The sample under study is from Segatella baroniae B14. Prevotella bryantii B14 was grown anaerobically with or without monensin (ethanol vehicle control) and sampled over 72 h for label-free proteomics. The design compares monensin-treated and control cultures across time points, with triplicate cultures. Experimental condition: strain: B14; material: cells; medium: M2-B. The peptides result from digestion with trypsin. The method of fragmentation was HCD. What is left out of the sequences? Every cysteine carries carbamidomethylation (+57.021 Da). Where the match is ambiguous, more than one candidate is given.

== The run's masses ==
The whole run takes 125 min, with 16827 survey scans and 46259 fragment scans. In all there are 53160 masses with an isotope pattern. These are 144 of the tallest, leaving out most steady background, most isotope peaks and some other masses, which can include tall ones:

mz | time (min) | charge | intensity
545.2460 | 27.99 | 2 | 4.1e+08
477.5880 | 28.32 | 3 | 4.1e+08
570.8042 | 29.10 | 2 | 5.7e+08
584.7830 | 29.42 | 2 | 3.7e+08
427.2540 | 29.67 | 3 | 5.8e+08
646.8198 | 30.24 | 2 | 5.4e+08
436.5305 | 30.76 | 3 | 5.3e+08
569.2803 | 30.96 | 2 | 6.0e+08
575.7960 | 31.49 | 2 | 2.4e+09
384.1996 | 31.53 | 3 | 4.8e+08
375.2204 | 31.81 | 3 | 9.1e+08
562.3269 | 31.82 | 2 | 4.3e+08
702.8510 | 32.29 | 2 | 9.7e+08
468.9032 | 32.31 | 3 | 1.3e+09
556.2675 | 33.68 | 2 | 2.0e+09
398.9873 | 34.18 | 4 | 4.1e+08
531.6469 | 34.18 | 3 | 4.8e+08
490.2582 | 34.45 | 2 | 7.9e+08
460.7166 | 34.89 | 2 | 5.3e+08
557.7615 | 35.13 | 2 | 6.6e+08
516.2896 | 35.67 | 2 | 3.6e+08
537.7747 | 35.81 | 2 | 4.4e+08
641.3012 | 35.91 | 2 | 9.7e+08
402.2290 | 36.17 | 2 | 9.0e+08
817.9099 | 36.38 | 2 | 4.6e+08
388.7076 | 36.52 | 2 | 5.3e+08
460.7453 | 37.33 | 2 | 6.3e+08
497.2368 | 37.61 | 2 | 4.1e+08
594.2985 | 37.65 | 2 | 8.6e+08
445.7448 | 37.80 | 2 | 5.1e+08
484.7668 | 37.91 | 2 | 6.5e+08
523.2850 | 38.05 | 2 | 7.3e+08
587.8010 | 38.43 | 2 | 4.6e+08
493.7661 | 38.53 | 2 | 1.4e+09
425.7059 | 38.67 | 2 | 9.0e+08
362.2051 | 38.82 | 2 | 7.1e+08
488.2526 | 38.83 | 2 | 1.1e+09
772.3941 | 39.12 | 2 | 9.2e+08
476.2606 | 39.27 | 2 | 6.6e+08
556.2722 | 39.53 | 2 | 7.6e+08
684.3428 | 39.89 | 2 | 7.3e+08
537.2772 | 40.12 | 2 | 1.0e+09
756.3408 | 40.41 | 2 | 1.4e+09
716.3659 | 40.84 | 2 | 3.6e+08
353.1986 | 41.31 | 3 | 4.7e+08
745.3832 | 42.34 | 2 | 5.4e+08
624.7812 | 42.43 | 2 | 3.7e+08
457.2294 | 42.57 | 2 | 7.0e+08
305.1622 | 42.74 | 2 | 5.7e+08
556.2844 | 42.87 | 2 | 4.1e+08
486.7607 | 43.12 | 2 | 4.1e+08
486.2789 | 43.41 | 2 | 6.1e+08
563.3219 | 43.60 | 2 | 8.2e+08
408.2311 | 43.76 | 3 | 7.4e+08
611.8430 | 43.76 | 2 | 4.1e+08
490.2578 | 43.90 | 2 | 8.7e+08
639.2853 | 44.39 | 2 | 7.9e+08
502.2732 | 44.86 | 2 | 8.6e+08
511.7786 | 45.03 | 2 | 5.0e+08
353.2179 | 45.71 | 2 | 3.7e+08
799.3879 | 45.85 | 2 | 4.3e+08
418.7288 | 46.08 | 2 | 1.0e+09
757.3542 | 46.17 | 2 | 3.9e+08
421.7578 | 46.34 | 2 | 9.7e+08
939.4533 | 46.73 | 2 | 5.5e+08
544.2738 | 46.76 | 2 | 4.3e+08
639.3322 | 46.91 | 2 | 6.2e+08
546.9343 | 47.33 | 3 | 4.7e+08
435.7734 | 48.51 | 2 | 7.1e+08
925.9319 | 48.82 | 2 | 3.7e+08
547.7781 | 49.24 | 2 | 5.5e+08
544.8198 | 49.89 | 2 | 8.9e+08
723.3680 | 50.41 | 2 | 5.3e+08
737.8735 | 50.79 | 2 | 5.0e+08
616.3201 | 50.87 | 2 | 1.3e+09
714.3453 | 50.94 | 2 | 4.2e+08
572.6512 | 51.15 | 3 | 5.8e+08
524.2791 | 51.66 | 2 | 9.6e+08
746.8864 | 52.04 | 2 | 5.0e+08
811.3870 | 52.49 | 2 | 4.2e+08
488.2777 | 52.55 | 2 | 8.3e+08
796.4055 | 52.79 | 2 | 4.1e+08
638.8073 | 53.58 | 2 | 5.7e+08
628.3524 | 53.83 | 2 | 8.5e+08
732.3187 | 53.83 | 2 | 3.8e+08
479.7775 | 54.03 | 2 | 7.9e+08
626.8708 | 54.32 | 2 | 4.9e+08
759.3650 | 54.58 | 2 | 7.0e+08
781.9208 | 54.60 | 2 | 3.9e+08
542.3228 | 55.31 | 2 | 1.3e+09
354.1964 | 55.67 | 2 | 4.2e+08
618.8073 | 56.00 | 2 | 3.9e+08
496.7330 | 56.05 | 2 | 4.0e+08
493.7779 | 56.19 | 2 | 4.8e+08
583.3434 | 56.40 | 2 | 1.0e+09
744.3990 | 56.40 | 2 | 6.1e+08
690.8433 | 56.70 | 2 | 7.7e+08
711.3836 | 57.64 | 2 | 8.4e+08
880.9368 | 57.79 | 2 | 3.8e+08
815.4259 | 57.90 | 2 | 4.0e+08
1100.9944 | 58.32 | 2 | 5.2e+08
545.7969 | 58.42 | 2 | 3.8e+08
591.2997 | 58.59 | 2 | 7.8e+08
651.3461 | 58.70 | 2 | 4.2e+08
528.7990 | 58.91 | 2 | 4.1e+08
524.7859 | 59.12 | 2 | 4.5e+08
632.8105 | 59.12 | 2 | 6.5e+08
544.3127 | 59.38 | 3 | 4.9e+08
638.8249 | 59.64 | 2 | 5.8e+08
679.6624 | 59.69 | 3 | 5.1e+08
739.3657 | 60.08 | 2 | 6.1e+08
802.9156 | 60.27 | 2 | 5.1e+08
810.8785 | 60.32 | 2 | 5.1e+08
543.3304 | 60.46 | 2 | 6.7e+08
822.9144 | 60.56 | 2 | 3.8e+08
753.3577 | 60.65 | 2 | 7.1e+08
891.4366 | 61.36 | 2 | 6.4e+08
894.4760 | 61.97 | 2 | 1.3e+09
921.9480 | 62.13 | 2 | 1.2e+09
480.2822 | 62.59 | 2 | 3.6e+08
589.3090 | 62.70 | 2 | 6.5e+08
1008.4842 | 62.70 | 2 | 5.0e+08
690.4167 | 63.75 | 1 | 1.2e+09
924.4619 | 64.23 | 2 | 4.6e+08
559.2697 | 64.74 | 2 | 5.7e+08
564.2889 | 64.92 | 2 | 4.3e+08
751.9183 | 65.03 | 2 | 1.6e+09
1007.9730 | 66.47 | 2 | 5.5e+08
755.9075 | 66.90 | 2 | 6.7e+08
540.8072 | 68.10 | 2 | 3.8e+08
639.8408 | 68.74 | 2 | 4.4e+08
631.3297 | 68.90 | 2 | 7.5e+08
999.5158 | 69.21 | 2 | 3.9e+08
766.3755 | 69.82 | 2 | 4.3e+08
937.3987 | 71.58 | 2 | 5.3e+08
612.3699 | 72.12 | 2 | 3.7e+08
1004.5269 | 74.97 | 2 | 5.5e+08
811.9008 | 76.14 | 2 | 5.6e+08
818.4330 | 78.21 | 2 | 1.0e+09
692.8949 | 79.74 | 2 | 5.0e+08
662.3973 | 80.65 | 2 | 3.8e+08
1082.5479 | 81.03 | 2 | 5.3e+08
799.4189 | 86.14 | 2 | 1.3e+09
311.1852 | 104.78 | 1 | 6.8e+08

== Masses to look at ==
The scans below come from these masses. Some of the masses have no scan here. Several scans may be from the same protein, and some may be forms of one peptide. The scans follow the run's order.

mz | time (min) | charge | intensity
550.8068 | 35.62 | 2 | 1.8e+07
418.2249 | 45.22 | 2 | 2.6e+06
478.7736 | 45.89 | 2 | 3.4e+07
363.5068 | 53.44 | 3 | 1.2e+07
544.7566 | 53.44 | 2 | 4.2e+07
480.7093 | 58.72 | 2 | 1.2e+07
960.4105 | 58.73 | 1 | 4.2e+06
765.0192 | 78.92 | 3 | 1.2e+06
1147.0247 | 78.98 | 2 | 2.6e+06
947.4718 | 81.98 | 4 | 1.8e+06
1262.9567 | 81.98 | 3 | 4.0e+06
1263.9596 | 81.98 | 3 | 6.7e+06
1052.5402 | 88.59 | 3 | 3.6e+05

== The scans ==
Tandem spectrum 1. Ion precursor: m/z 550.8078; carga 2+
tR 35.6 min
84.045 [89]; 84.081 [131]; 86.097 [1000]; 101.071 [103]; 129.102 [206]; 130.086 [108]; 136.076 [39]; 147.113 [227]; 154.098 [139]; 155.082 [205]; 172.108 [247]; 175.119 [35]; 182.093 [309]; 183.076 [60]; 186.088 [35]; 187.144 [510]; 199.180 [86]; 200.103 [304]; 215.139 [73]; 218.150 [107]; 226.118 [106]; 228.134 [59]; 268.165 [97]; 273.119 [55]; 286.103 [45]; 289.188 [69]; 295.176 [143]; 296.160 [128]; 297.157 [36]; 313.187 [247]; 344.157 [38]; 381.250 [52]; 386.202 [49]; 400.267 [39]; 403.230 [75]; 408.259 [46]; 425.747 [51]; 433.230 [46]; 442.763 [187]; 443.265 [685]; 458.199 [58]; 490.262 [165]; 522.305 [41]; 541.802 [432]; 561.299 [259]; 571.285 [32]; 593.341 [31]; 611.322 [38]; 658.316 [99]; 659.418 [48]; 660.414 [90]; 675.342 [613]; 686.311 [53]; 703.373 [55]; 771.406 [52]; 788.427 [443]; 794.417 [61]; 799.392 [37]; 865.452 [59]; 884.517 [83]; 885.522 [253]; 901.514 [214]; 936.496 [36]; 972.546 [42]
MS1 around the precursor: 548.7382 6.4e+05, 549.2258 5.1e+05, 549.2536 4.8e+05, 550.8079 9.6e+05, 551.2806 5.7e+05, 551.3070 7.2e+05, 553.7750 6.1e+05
Likeliest peptide: QAIINASNAAK, probability 99%
Peaks accounted for: y1 = 147.113, y2 = 218.150, y3 = 289.188, y4 = 403.230, y5 = 490.262, y6 = 561.299, y7 = 675.342, y8 = 788.427, y9 = 901.514, y10 = 972.546, b2 = 200.103, b3 = 313.187, y1-H2O = 129.102, y1-NH3 = 130.086, y4-NH3 = 386.202, y7-NH3 = 658.316, y8-NH3 = 771.406, b2-H2O = 182.093, b2-NH3 = 183.076, b3-H2O = 295.176, b3-NH3 = 296.160, b4-H2O = 408.259, b5-H2O = 522.305, b6-H2O = 593.341, b8-H2O = 794.417, b9-H2O = 865.452, b10-H2O = 936.496, a1 = 101.071, a2 = 172.108, prec-H2O²⁺ = 541.802, int NA = 186.088, int IN = 228.134, int NAS = 273.119, int ASNA = 344.157, immonium Q-NH3 = 84.045, immonium K-NH3 = 84.081, immonium L/I = 86.097

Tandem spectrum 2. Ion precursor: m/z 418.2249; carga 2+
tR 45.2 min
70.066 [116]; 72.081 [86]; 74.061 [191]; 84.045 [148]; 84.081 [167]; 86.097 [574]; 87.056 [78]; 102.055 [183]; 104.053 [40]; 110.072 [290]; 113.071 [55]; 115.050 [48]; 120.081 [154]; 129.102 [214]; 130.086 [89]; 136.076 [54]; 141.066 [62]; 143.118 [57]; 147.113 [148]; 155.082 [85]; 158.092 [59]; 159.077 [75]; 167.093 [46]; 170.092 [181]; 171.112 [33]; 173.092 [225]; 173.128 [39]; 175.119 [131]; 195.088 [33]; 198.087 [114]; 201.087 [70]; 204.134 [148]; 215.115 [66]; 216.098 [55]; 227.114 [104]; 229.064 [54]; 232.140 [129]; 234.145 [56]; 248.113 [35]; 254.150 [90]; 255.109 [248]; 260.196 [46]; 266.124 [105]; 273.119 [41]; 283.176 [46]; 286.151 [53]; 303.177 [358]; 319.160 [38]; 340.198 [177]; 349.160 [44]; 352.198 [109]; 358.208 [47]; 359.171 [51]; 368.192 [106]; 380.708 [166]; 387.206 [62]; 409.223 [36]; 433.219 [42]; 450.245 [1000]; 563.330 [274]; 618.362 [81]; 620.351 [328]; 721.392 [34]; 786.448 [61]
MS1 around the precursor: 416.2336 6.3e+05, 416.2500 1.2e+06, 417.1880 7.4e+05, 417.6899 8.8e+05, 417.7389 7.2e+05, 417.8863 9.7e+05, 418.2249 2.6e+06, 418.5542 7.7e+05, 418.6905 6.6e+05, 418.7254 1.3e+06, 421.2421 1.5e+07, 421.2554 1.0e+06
Likeliest peptide: GGTGLFAGR, probability 99%
Peaks accounted for: y1 = 175.119, y2 = 232.140, y3 = 303.177, y4 = 450.245, y5 = 563.330, y6 = 620.351, y7 = 721.392, b2 = 115.050, b3 = 216.098, b4 = 273.119, y1-NH3 = 158.092, y2-NH3 = 215.115, y3-NH3 = 286.151, y4-NH3 = 433.219, y7-H2O²⁺ = 352.198, y8-H2O²⁺ = 380.708, b3-H2O = 198.087, b4-H2O = 255.109, b5-H2O = 368.192, a2 = 87.056, prec-H2O²⁺ = 409.223, int GT-H2O = 141.066, int GL-CO = 143.118, int GT = 159.077, int GL = 171.112, immonium T = 74.061, immonium L/I = 86.097, immonium F = 120.081

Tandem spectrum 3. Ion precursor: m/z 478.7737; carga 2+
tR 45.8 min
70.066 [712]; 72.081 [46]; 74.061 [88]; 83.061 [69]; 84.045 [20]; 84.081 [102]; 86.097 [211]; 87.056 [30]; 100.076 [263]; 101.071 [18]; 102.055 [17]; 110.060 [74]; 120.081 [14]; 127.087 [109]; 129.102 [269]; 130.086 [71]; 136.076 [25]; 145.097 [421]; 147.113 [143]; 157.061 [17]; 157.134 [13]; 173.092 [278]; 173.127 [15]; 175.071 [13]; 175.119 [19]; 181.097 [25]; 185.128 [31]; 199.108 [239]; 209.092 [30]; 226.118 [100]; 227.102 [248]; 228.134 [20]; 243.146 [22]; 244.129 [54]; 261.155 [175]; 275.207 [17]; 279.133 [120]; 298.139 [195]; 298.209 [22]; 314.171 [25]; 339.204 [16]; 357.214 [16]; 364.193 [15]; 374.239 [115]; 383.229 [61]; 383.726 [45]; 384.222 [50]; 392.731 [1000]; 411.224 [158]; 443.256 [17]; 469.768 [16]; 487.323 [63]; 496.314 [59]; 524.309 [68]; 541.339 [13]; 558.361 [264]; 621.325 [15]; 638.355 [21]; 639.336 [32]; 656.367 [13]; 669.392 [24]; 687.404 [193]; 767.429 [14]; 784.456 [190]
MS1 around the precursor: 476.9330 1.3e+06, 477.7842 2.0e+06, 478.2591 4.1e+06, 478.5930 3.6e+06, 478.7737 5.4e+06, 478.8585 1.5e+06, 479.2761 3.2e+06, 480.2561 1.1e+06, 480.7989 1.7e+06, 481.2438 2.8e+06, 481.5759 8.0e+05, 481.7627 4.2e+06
Likeliest peptide: ATPEALLNK, probability 99%
Peaks accounted for: y1 = 147.113, y2 = 261.155, y3 = 374.239, y4 = 487.323, y5 = 558.361, y6 = 687.404, y7 = 784.456, y7²⁺ = 392.731, y8²⁺ = 443.256, b2 = 173.092, y1-H2O = 129.102, y1-NH3 = 130.086, y2-H2O = 243.146, y2-NH3 = 244.129, y3-NH3 = 357.214, y5-NH3 = 541.339, y6-H2O = 669.392, y7-NH3 = 767.429, y7-H2O²⁺ = 383.726, y7-NH3²⁺ = 384.222, a2 = 145.097, prec-H2O²⁺ = 469.768, int AL-CO = 157.134, int TP-H2O = 181.097, int AL = 185.128, int TP = 199.108, int PE-H2O = 209.092, int PE = 227.102, int LN = 228.134, int PEA = 298.139, int EAL = 314.171, int PEAL = 411.224, int PEALL = 524.309, int PEALLN = 638.355, immonium P = 70.066, immonium T = 74.061, immonium E-H2O = 84.045, immonium K-NH3 = 84.081, immonium L/I = 86.097, immonium N = 87.056, immonium E = 102.055

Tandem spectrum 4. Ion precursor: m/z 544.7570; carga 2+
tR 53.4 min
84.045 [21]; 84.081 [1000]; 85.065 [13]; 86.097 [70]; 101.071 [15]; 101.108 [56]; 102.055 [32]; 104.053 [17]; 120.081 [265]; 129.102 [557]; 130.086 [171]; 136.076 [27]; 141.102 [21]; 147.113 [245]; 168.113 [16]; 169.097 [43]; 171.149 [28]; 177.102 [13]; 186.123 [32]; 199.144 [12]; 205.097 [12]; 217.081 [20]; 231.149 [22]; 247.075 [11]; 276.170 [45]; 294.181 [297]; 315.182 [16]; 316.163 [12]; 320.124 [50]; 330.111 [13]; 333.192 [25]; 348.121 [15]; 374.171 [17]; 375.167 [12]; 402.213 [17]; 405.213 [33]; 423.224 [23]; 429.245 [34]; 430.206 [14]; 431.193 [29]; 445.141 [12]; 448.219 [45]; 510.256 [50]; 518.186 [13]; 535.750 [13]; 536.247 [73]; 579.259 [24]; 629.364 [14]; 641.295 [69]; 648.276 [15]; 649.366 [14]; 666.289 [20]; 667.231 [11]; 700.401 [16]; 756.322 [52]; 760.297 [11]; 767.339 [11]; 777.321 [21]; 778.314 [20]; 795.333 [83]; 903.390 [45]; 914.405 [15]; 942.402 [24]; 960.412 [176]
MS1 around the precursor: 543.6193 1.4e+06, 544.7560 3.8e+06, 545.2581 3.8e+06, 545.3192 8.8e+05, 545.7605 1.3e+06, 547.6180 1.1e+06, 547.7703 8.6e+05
Likeliest peptide: KGFDMSEFK, probability 99%
Peaks accounted for: y1 = 147.113, y2 = 294.181, y3 = 423.224, y4 = 510.256, y5 = 641.295, y6 = 756.322, y7 = 903.390, y8 = 960.412, b2 = 186.123, b3 = 333.192, b4 = 448.219, b5 = 579.259, b6 = 666.289, b7 = 795.333, b8 = 942.402, y1-H2O = 129.102, y1-NH3 = 130.086, y2-H2O = 276.170, y3-H2O = 405.213, b2-H2O = 168.113, b2-NH3 = 169.097, b3-H2O = 315.182, b3-NH3 = 316.163, b4-H2O = 430.206, b4-NH3 = 431.193, b6-H2O = 648.276, b7-H2O = 777.321, b7-NH3 = 778.314, a1 = 101.108, a7 = 767.339, a8 = 914.405, prec-H2O²⁺ = 535.750, prec-NH3²⁺ = 536.247, int GF-CO = 177.102, int GF = 205.097, int SE = 217.081, int DM = 247.075, int GFD = 320.124, int MSE-H2O = 330.111, int MSE = 348.121, immonium E-H2O = 84.045, immonium K-NH3 = 84.081, immonium E = 102.055, immonium M = 104.053, immonium F = 120.081

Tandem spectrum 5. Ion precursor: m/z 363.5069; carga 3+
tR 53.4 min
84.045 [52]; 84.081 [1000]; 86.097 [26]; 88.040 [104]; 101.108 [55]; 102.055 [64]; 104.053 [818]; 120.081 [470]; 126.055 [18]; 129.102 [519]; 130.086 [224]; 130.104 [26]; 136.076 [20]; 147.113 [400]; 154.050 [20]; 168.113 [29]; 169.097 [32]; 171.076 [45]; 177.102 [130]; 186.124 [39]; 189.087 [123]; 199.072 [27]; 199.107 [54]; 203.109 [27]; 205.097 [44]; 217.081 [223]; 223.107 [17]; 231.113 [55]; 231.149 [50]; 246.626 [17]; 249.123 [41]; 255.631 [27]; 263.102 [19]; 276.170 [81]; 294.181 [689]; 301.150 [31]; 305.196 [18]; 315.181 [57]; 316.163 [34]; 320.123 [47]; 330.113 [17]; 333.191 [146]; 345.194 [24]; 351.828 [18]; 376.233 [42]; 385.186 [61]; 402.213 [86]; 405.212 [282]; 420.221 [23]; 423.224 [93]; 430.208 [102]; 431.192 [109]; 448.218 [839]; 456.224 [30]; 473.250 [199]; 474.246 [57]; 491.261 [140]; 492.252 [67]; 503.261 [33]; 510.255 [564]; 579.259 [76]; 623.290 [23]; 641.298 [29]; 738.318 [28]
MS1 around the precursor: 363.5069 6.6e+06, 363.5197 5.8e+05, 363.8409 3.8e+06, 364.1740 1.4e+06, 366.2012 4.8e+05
Same neutral mass as scan 4, at another charge and at about the same time. Recurring here: that scan's b3, b4, b5, y1, y2, y3, y4 and y5.
Likeliest peptide: KGFDMSEFK, probability 99%
Peaks accounted for: y1 = 147.113, y2 = 294.181, y3 = 423.224, y4 = 510.255, y4²⁺ = 255.631, y5 = 641.298, b2 = 186.124, b3 = 333.191, b4 = 448.218, b5 = 579.259, y1-H2O = 129.102, y1-NH3 = 130.086, y2-H2O = 276.170, y3-H2O = 405.212, y3-H2O²⁺ = 203.109, y4-H2O²⁺ = 246.626, y5-H2O = 623.290, y6-H2O = 738.318, b2-H2O = 168.113, b2-NH3 = 169.097, b3-H2O = 315.181, b3-NH3 = 316.163, b4-H2O = 430.208, b4-NH3 = 431.192, a1 = 101.108, a3 = 305.196, a4 = 420.221, int GF-CO = 177.102, int SE-CO = 189.087, int SE-H2O = 199.072, int GF = 205.097, int SE = 217.081, int FD = 263.102, int GFD = 320.123, immonium E-H2O = 84.045, immonium K-NH3 = 84.081, immonium D = 88.040, immonium E = 102.055, immonium M = 104.053, immonium F = 120.081, y1-H2O M+1 = 130.104

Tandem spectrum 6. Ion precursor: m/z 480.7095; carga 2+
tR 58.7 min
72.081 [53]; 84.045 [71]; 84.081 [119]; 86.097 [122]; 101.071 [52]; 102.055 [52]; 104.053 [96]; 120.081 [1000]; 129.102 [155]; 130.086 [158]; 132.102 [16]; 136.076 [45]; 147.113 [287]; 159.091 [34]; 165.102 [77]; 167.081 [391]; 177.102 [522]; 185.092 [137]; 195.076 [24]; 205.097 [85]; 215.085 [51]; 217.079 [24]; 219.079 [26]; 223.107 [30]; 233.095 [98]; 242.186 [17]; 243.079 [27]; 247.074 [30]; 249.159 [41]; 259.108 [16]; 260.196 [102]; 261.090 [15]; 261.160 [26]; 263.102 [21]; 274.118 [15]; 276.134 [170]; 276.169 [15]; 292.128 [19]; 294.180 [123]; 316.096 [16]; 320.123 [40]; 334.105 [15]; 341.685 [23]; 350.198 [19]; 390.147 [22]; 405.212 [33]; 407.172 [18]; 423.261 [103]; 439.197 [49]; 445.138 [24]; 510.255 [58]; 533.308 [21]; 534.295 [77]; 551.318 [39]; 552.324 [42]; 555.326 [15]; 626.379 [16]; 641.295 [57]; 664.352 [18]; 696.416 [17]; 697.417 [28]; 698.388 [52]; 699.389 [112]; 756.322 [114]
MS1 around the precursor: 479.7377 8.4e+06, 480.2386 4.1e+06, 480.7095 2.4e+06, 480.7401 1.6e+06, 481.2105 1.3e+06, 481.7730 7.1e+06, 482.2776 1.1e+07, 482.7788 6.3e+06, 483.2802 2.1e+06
Relative to scan 5, the neutral mass is about 128.09 Da lighter. Shared peaks include scan 5's y1, y2, y4 and y5. Moved by the same mass: scan 5's b3 to 205.097 (b2 here), b4 to 320.123 (b3 here).
Likeliest peptide: GFDMSEFK, probability 99%
Peaks accounted for: y1 = 147.113, y2 = 294.180, y4 = 510.255, y5 = 641.295, y6 = 756.322, b2 = 205.097, b3 = 320.123, y1-H2O = 129.102, y1-NH3 = 130.086, y2-H2O = 276.169, y3-H2O = 405.212, a2 = 177.102, a3 = 292.128, int MS = 219.079, int DM = 247.074, int FD = 263.102, int DMS-H2O = 316.096, int DMS = 334.105, immonium E-H2O = 84.045, immonium K-NH3 = 84.081, immonium E = 102.055, immonium M = 104.053, immonium F = 120.081

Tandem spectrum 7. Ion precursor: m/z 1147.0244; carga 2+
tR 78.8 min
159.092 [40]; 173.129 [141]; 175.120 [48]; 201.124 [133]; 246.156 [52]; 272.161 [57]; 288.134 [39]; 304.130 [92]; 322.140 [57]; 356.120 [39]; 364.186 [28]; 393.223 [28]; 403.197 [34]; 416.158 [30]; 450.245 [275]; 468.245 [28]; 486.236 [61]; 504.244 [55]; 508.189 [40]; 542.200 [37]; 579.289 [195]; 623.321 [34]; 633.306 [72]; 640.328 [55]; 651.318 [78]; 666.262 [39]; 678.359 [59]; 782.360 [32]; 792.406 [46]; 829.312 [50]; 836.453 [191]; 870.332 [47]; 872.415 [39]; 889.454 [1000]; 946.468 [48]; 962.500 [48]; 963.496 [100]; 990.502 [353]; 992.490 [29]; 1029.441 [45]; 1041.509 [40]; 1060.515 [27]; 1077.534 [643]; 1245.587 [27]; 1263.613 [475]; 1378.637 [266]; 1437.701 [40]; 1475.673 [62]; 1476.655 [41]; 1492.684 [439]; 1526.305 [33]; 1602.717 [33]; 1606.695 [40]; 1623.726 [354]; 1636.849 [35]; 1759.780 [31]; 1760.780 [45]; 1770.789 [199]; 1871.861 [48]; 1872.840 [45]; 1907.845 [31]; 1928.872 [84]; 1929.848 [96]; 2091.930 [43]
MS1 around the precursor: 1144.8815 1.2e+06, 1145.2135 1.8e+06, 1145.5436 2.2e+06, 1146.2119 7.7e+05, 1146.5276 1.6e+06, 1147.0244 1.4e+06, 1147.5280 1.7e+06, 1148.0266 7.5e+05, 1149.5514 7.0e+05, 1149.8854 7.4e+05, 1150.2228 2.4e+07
Likeliest peptide: TVYGTFMNDWSTPNVEGFAR at M+1, probability 99%
Peaks accounted for: y1 = 175.120, y2 = 246.156, y3 = 393.223, y4 = 450.245, y5 = 579.289, y6 = 678.359, y7 = 792.406, y8 = 889.454, y9 = 990.502, y10 = 1077.534, y11 = 1263.613, y12 = 1378.637, y13 = 1492.684, y14 = 1623.726, y15 = 1770.789, y16 = 1871.861, y17 = 1928.872, y18 = 2091.930, b2 = 201.124, b3 = 364.186, b9 = 1029.441, y10-NH3 = 1060.515, y11-H2O = 1245.587, y13-NH3 = 1475.673, y14-NH3 = 1606.695, b4-H2O = 403.197, b5-H2O = 504.244, b6-H2O = 651.318, b7-H2O = 782.360, a2 = 173.129, int YGT-H2O = 304.130, int YGT = 322.140, int NDW = 416.158, int FMND = 508.189, immonium W = 159.092

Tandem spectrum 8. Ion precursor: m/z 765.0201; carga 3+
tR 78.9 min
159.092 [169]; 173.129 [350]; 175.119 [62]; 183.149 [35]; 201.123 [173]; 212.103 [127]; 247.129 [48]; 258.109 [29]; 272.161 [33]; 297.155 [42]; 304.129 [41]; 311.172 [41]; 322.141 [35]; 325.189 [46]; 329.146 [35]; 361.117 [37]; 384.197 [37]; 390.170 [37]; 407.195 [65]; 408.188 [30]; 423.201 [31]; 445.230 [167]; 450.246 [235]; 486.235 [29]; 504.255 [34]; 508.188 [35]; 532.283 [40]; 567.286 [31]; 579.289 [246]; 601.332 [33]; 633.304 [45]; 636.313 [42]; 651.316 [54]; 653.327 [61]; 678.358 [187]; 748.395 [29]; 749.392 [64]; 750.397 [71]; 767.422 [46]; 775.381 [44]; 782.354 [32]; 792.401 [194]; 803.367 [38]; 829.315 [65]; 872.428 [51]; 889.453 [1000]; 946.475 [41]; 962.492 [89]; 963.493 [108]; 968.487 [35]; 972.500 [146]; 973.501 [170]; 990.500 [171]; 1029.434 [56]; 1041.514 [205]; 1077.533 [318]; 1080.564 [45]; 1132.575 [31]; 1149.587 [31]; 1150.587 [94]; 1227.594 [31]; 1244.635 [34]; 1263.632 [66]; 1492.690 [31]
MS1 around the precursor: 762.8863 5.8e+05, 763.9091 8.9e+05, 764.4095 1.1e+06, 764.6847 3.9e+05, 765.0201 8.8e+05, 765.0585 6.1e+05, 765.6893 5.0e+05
Likeliest peptide: TVYGTFMNDWSTPNVEGFAR at M+1, probability 99%
Peaks accounted for: y1 = 175.119, y4 = 450.246, y5 = 579.289, y6 = 678.358, y7 = 792.401, y8 = 889.453, y8²⁺ = 445.230, y9 = 990.500, y10 = 1077.533, y13 = 1492.690, b2 = 201.123, b9 = 1029.434, y7-NH3 = 775.381, y8-NH3 = 872.428, y14-H2O²⁺ = 803.367, b6-H2O = 651.316, b7-H2O = 782.354, a2 = 173.129, int PN = 212.103, int YGT-H2O = 304.129, int PNV = 311.172, int YGT = 322.141, int MND = 361.117, int FMND = 508.188, immonium W = 159.092

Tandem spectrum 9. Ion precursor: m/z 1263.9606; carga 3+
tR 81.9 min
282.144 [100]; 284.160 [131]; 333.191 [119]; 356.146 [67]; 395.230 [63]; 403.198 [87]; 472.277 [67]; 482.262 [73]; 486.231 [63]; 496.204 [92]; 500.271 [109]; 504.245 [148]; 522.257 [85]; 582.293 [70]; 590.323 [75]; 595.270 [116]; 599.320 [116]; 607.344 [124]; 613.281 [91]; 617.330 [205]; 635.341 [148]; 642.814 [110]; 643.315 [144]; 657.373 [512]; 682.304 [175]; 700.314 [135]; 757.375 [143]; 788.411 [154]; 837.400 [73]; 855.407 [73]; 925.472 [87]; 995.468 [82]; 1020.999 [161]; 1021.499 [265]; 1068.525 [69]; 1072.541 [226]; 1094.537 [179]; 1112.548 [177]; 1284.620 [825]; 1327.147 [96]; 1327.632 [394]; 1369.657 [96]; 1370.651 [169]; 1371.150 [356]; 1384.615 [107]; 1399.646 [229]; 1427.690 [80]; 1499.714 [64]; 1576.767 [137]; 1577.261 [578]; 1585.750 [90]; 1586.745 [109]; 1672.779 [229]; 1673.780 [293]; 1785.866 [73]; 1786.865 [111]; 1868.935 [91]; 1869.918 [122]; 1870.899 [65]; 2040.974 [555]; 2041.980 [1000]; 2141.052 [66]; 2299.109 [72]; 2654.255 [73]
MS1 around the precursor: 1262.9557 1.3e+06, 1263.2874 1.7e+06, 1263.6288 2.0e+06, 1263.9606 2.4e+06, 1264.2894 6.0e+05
Likeliest peptide: LTSLGYPTTISPEEGTVPSAISSVDPDFHMPQVWK at M+3, probability 90%
Peaks accounted for: y2 = 333.191, y5 = 657.373, y6 = 788.411, y7 = 925.472, y8 = 1072.541, y10 = 1284.620, y10²⁺ = 642.814, y11 = 1399.646, y13 = 1585.750, y14 = 1672.779, y15 = 1785.866, y18 = 2040.974, y18²⁺ = 1020.999, y24²⁺ = 1327.147, y25²⁺ = 1370.651, y29²⁺ = 1576.767, y33²⁺ = 1786.865, b5 = 472.277, b6 = 635.341, y20-NH3²⁺ = 1112.548, b3-H2O = 284.160, b6-H2O = 617.330, a6 = 607.344, int PEE = 356.146, int PTTIS = 500.271, int PEEGTV = 613.281, y10²⁺ M+1 = 643.315, y18²⁺ M+1 = 1021.499, y25²⁺ M+1 = 1371.150, y29²⁺ M+1 = 1577.261, y13 M+1 = 1586.745, y14 M+1 = 1673.780, y18 M+1 = 2041.980

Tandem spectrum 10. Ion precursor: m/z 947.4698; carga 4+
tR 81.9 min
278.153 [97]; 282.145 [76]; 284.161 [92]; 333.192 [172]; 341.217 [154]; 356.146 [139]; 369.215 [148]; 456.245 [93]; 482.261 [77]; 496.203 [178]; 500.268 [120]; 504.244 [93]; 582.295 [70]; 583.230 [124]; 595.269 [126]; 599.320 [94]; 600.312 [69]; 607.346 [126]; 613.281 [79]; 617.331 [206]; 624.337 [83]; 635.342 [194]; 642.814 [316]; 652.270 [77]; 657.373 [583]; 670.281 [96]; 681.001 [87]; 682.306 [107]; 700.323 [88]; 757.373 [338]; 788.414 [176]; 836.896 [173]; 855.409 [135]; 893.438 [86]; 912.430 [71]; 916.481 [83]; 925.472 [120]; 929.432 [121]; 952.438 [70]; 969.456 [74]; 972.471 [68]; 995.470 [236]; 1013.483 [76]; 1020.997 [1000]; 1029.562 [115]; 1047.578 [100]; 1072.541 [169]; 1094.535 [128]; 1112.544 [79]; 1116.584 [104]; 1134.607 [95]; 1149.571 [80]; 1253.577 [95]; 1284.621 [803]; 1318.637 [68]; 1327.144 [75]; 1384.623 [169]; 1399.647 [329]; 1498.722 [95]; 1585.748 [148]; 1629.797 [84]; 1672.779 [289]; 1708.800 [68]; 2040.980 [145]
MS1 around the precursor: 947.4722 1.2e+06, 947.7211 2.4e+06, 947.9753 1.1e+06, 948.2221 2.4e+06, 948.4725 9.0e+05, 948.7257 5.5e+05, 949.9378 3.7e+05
Likeliest peptide: LTSLGYPTTISPEEGTVPSAISSVDPDFHMPQVWK, probability 99%
Peaks accounted for: y2 = 333.192, y5 = 657.373, y6 = 788.414, y7 = 925.472, y8 = 1072.541, y10 = 1284.621, y10²⁺ = 642.814, y11 = 1399.647, y11²⁺ = 700.323, y12 = 1498.722, y13 = 1585.748, y14 = 1672.779, y14²⁺ = 836.896, y15²⁺ = 893.438, y17²⁺ = 972.471, y18 = 2040.980, y18²⁺ = 1020.997, y18³⁺ = 681.001, y21²⁺ = 1149.571, y24²⁺ = 1327.144, b6 = 635.342, b10 = 1047.578, b11 = 1134.607, y20-NH3²⁺ = 1112.544, b3-H2O = 284.161, b6-H2O = 617.331, b9-H2O = 916.481, b10-H2O = 1029.562, b16-H2O = 1629.797, a6 = 607.346, int PEE = 356.146, int PSAI = 369.215, int PSAIS = 456.245, int PEEGTV = 613.281

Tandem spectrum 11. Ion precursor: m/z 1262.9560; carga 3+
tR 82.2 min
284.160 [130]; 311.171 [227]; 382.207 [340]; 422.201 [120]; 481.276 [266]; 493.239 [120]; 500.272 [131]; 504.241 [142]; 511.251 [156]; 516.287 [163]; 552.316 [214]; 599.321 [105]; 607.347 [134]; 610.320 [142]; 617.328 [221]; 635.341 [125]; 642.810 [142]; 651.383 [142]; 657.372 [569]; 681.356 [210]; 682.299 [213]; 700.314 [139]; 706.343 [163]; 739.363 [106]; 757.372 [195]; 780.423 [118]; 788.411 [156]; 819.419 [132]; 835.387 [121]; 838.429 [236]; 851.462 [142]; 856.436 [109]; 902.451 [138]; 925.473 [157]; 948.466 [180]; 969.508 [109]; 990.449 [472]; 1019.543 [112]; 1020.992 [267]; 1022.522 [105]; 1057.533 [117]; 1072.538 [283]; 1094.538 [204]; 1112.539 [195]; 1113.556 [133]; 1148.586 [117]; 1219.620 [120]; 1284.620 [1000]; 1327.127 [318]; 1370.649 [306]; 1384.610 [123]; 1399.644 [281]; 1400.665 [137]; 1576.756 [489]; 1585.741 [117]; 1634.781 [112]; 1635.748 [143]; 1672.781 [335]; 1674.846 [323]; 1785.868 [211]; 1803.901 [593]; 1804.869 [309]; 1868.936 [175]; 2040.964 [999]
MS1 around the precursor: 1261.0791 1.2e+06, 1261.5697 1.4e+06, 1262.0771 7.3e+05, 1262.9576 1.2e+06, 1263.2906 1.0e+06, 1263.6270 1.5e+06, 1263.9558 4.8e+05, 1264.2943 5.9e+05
Same neutral mass as scan 10, at another charge and at about the same time. The peaks in common include that scan's y10²⁺, y11, y11²⁺, y13, y14, y18, y18²⁺ and y24²⁺.
Likeliest peptide: LTSLGYPTTISPEEGTVPSAISSVDPDFHMPQVWK, probability 90%
Peaks accounted for: y5 = 657.372, y6 = 788.411, y7 = 925.473, y8 = 1072.538, y10 = 1284.620, y10²⁺ = 642.810, y11 = 1399.644, y11²⁺ = 700.314, y13 = 1585.741, y14 = 1672.781, y15 = 1785.868, y18 = 2040.964, y18²⁺ = 1020.992, y24²⁺ = 1327.127, y25²⁺ = 1370.649, y29²⁺ = 1576.756, b6 = 635.341, y20-NH3²⁺ = 1112.539, b3-H2O = 284.160, b6-H2O = 617.328, a6 = 607.347, int PTTIS = 500.272

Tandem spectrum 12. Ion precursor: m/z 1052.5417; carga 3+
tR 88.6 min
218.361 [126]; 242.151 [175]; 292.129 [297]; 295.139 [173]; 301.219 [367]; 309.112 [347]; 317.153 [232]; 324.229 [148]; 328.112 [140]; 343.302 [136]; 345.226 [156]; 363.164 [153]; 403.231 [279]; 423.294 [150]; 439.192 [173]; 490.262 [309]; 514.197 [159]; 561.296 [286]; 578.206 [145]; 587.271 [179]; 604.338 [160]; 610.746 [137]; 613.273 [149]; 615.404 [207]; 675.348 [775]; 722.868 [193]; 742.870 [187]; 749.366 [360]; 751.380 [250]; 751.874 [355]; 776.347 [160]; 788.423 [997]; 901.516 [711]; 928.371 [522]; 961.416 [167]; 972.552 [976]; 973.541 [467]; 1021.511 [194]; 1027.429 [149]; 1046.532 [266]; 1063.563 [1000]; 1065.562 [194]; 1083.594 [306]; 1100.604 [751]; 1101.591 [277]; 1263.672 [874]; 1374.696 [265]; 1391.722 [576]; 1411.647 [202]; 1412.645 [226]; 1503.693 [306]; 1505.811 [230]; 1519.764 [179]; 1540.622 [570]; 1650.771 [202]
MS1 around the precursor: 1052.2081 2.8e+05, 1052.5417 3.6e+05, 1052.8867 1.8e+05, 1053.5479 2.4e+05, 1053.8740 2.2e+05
Likeliest peptide: LPLVFFTNMPTNSGMIQYQAIINASNAAK at M+1, probability 99%
Peaks accounted for: y4 = 403.231, y5 = 490.262, y6 = 561.296, y7 = 675.348, y8 = 788.423, y9 = 901.516, y10 = 972.552, y11 = 1100.604, y12 = 1263.672, y13 = 1391.722, y20²⁺ = 1046.532, b3 = 324.229, b4 = 423.294, b9 = 1063.563, b14 = 1519.764, b15 = 1650.771, y11-NH3 = 1083.594, y13-NH3 = 1374.696, int IQ = 242.151, int QY = 292.129, int FTN = 363.164

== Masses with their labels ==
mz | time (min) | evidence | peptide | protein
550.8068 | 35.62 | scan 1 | QAIINASNAAK | OmpA-related protein (D8DWT8)
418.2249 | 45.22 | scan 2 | GGTGLFAGR | OmpA-related protein (D8DWT8)
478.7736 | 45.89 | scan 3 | ATPEALLNK | OmpA-related protein (D8DWT8)
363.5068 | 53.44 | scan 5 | KGFDMSEFK | OmpA-related protein (D8DWT8)
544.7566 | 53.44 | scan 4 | KGFDMSEFK | OmpA-related protein (D8DWT8)
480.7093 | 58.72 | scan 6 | GFDMSEFK | OmpA-related protein (D8DWT8)
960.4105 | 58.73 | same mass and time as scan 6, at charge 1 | GFDMSEFK | OmpA-related protein (D8DWT8)
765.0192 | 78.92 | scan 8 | TVYGTFMNDWSTPNVEGFAR at M+1 | OmpA-related protein (D8DWT8)
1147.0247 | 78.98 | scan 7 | TVYGTFMNDWSTPNVEGFAR at M+1 | OmpA-related protein (D8DWT8)
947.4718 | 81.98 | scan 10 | LTSLGYPTTISPEEGTVPSAISSVDPDFHMPQVWK | OmpA-related protein (D8DWT8)
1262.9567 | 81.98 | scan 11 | LTSLGYPTTISPEEGTVPSAISSVDPDFHMPQVWK | OmpA-related protein (D8DWT8)
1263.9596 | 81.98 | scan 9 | LTSLGYPTTISPEEGTVPSAISSVDPDFHMPQVWK at M+3 | OmpA-related protein (D8DWT8)
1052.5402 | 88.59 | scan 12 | LPLVFFTNMPTNSGMIQYQAIINASNAAK at M+1 | OmpA-related protein (D8DWT8)

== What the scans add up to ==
- Scans 1, 2, 3, 4, 5, 6, 7, 8, 9, 10, 11 and 12: 8 peptides of OmpA-related protein (PBR_2166, D8DWT8, Segatella baroniae). These scans cover residues 646-692, 703-746 and 772-791 of its 1089 residues.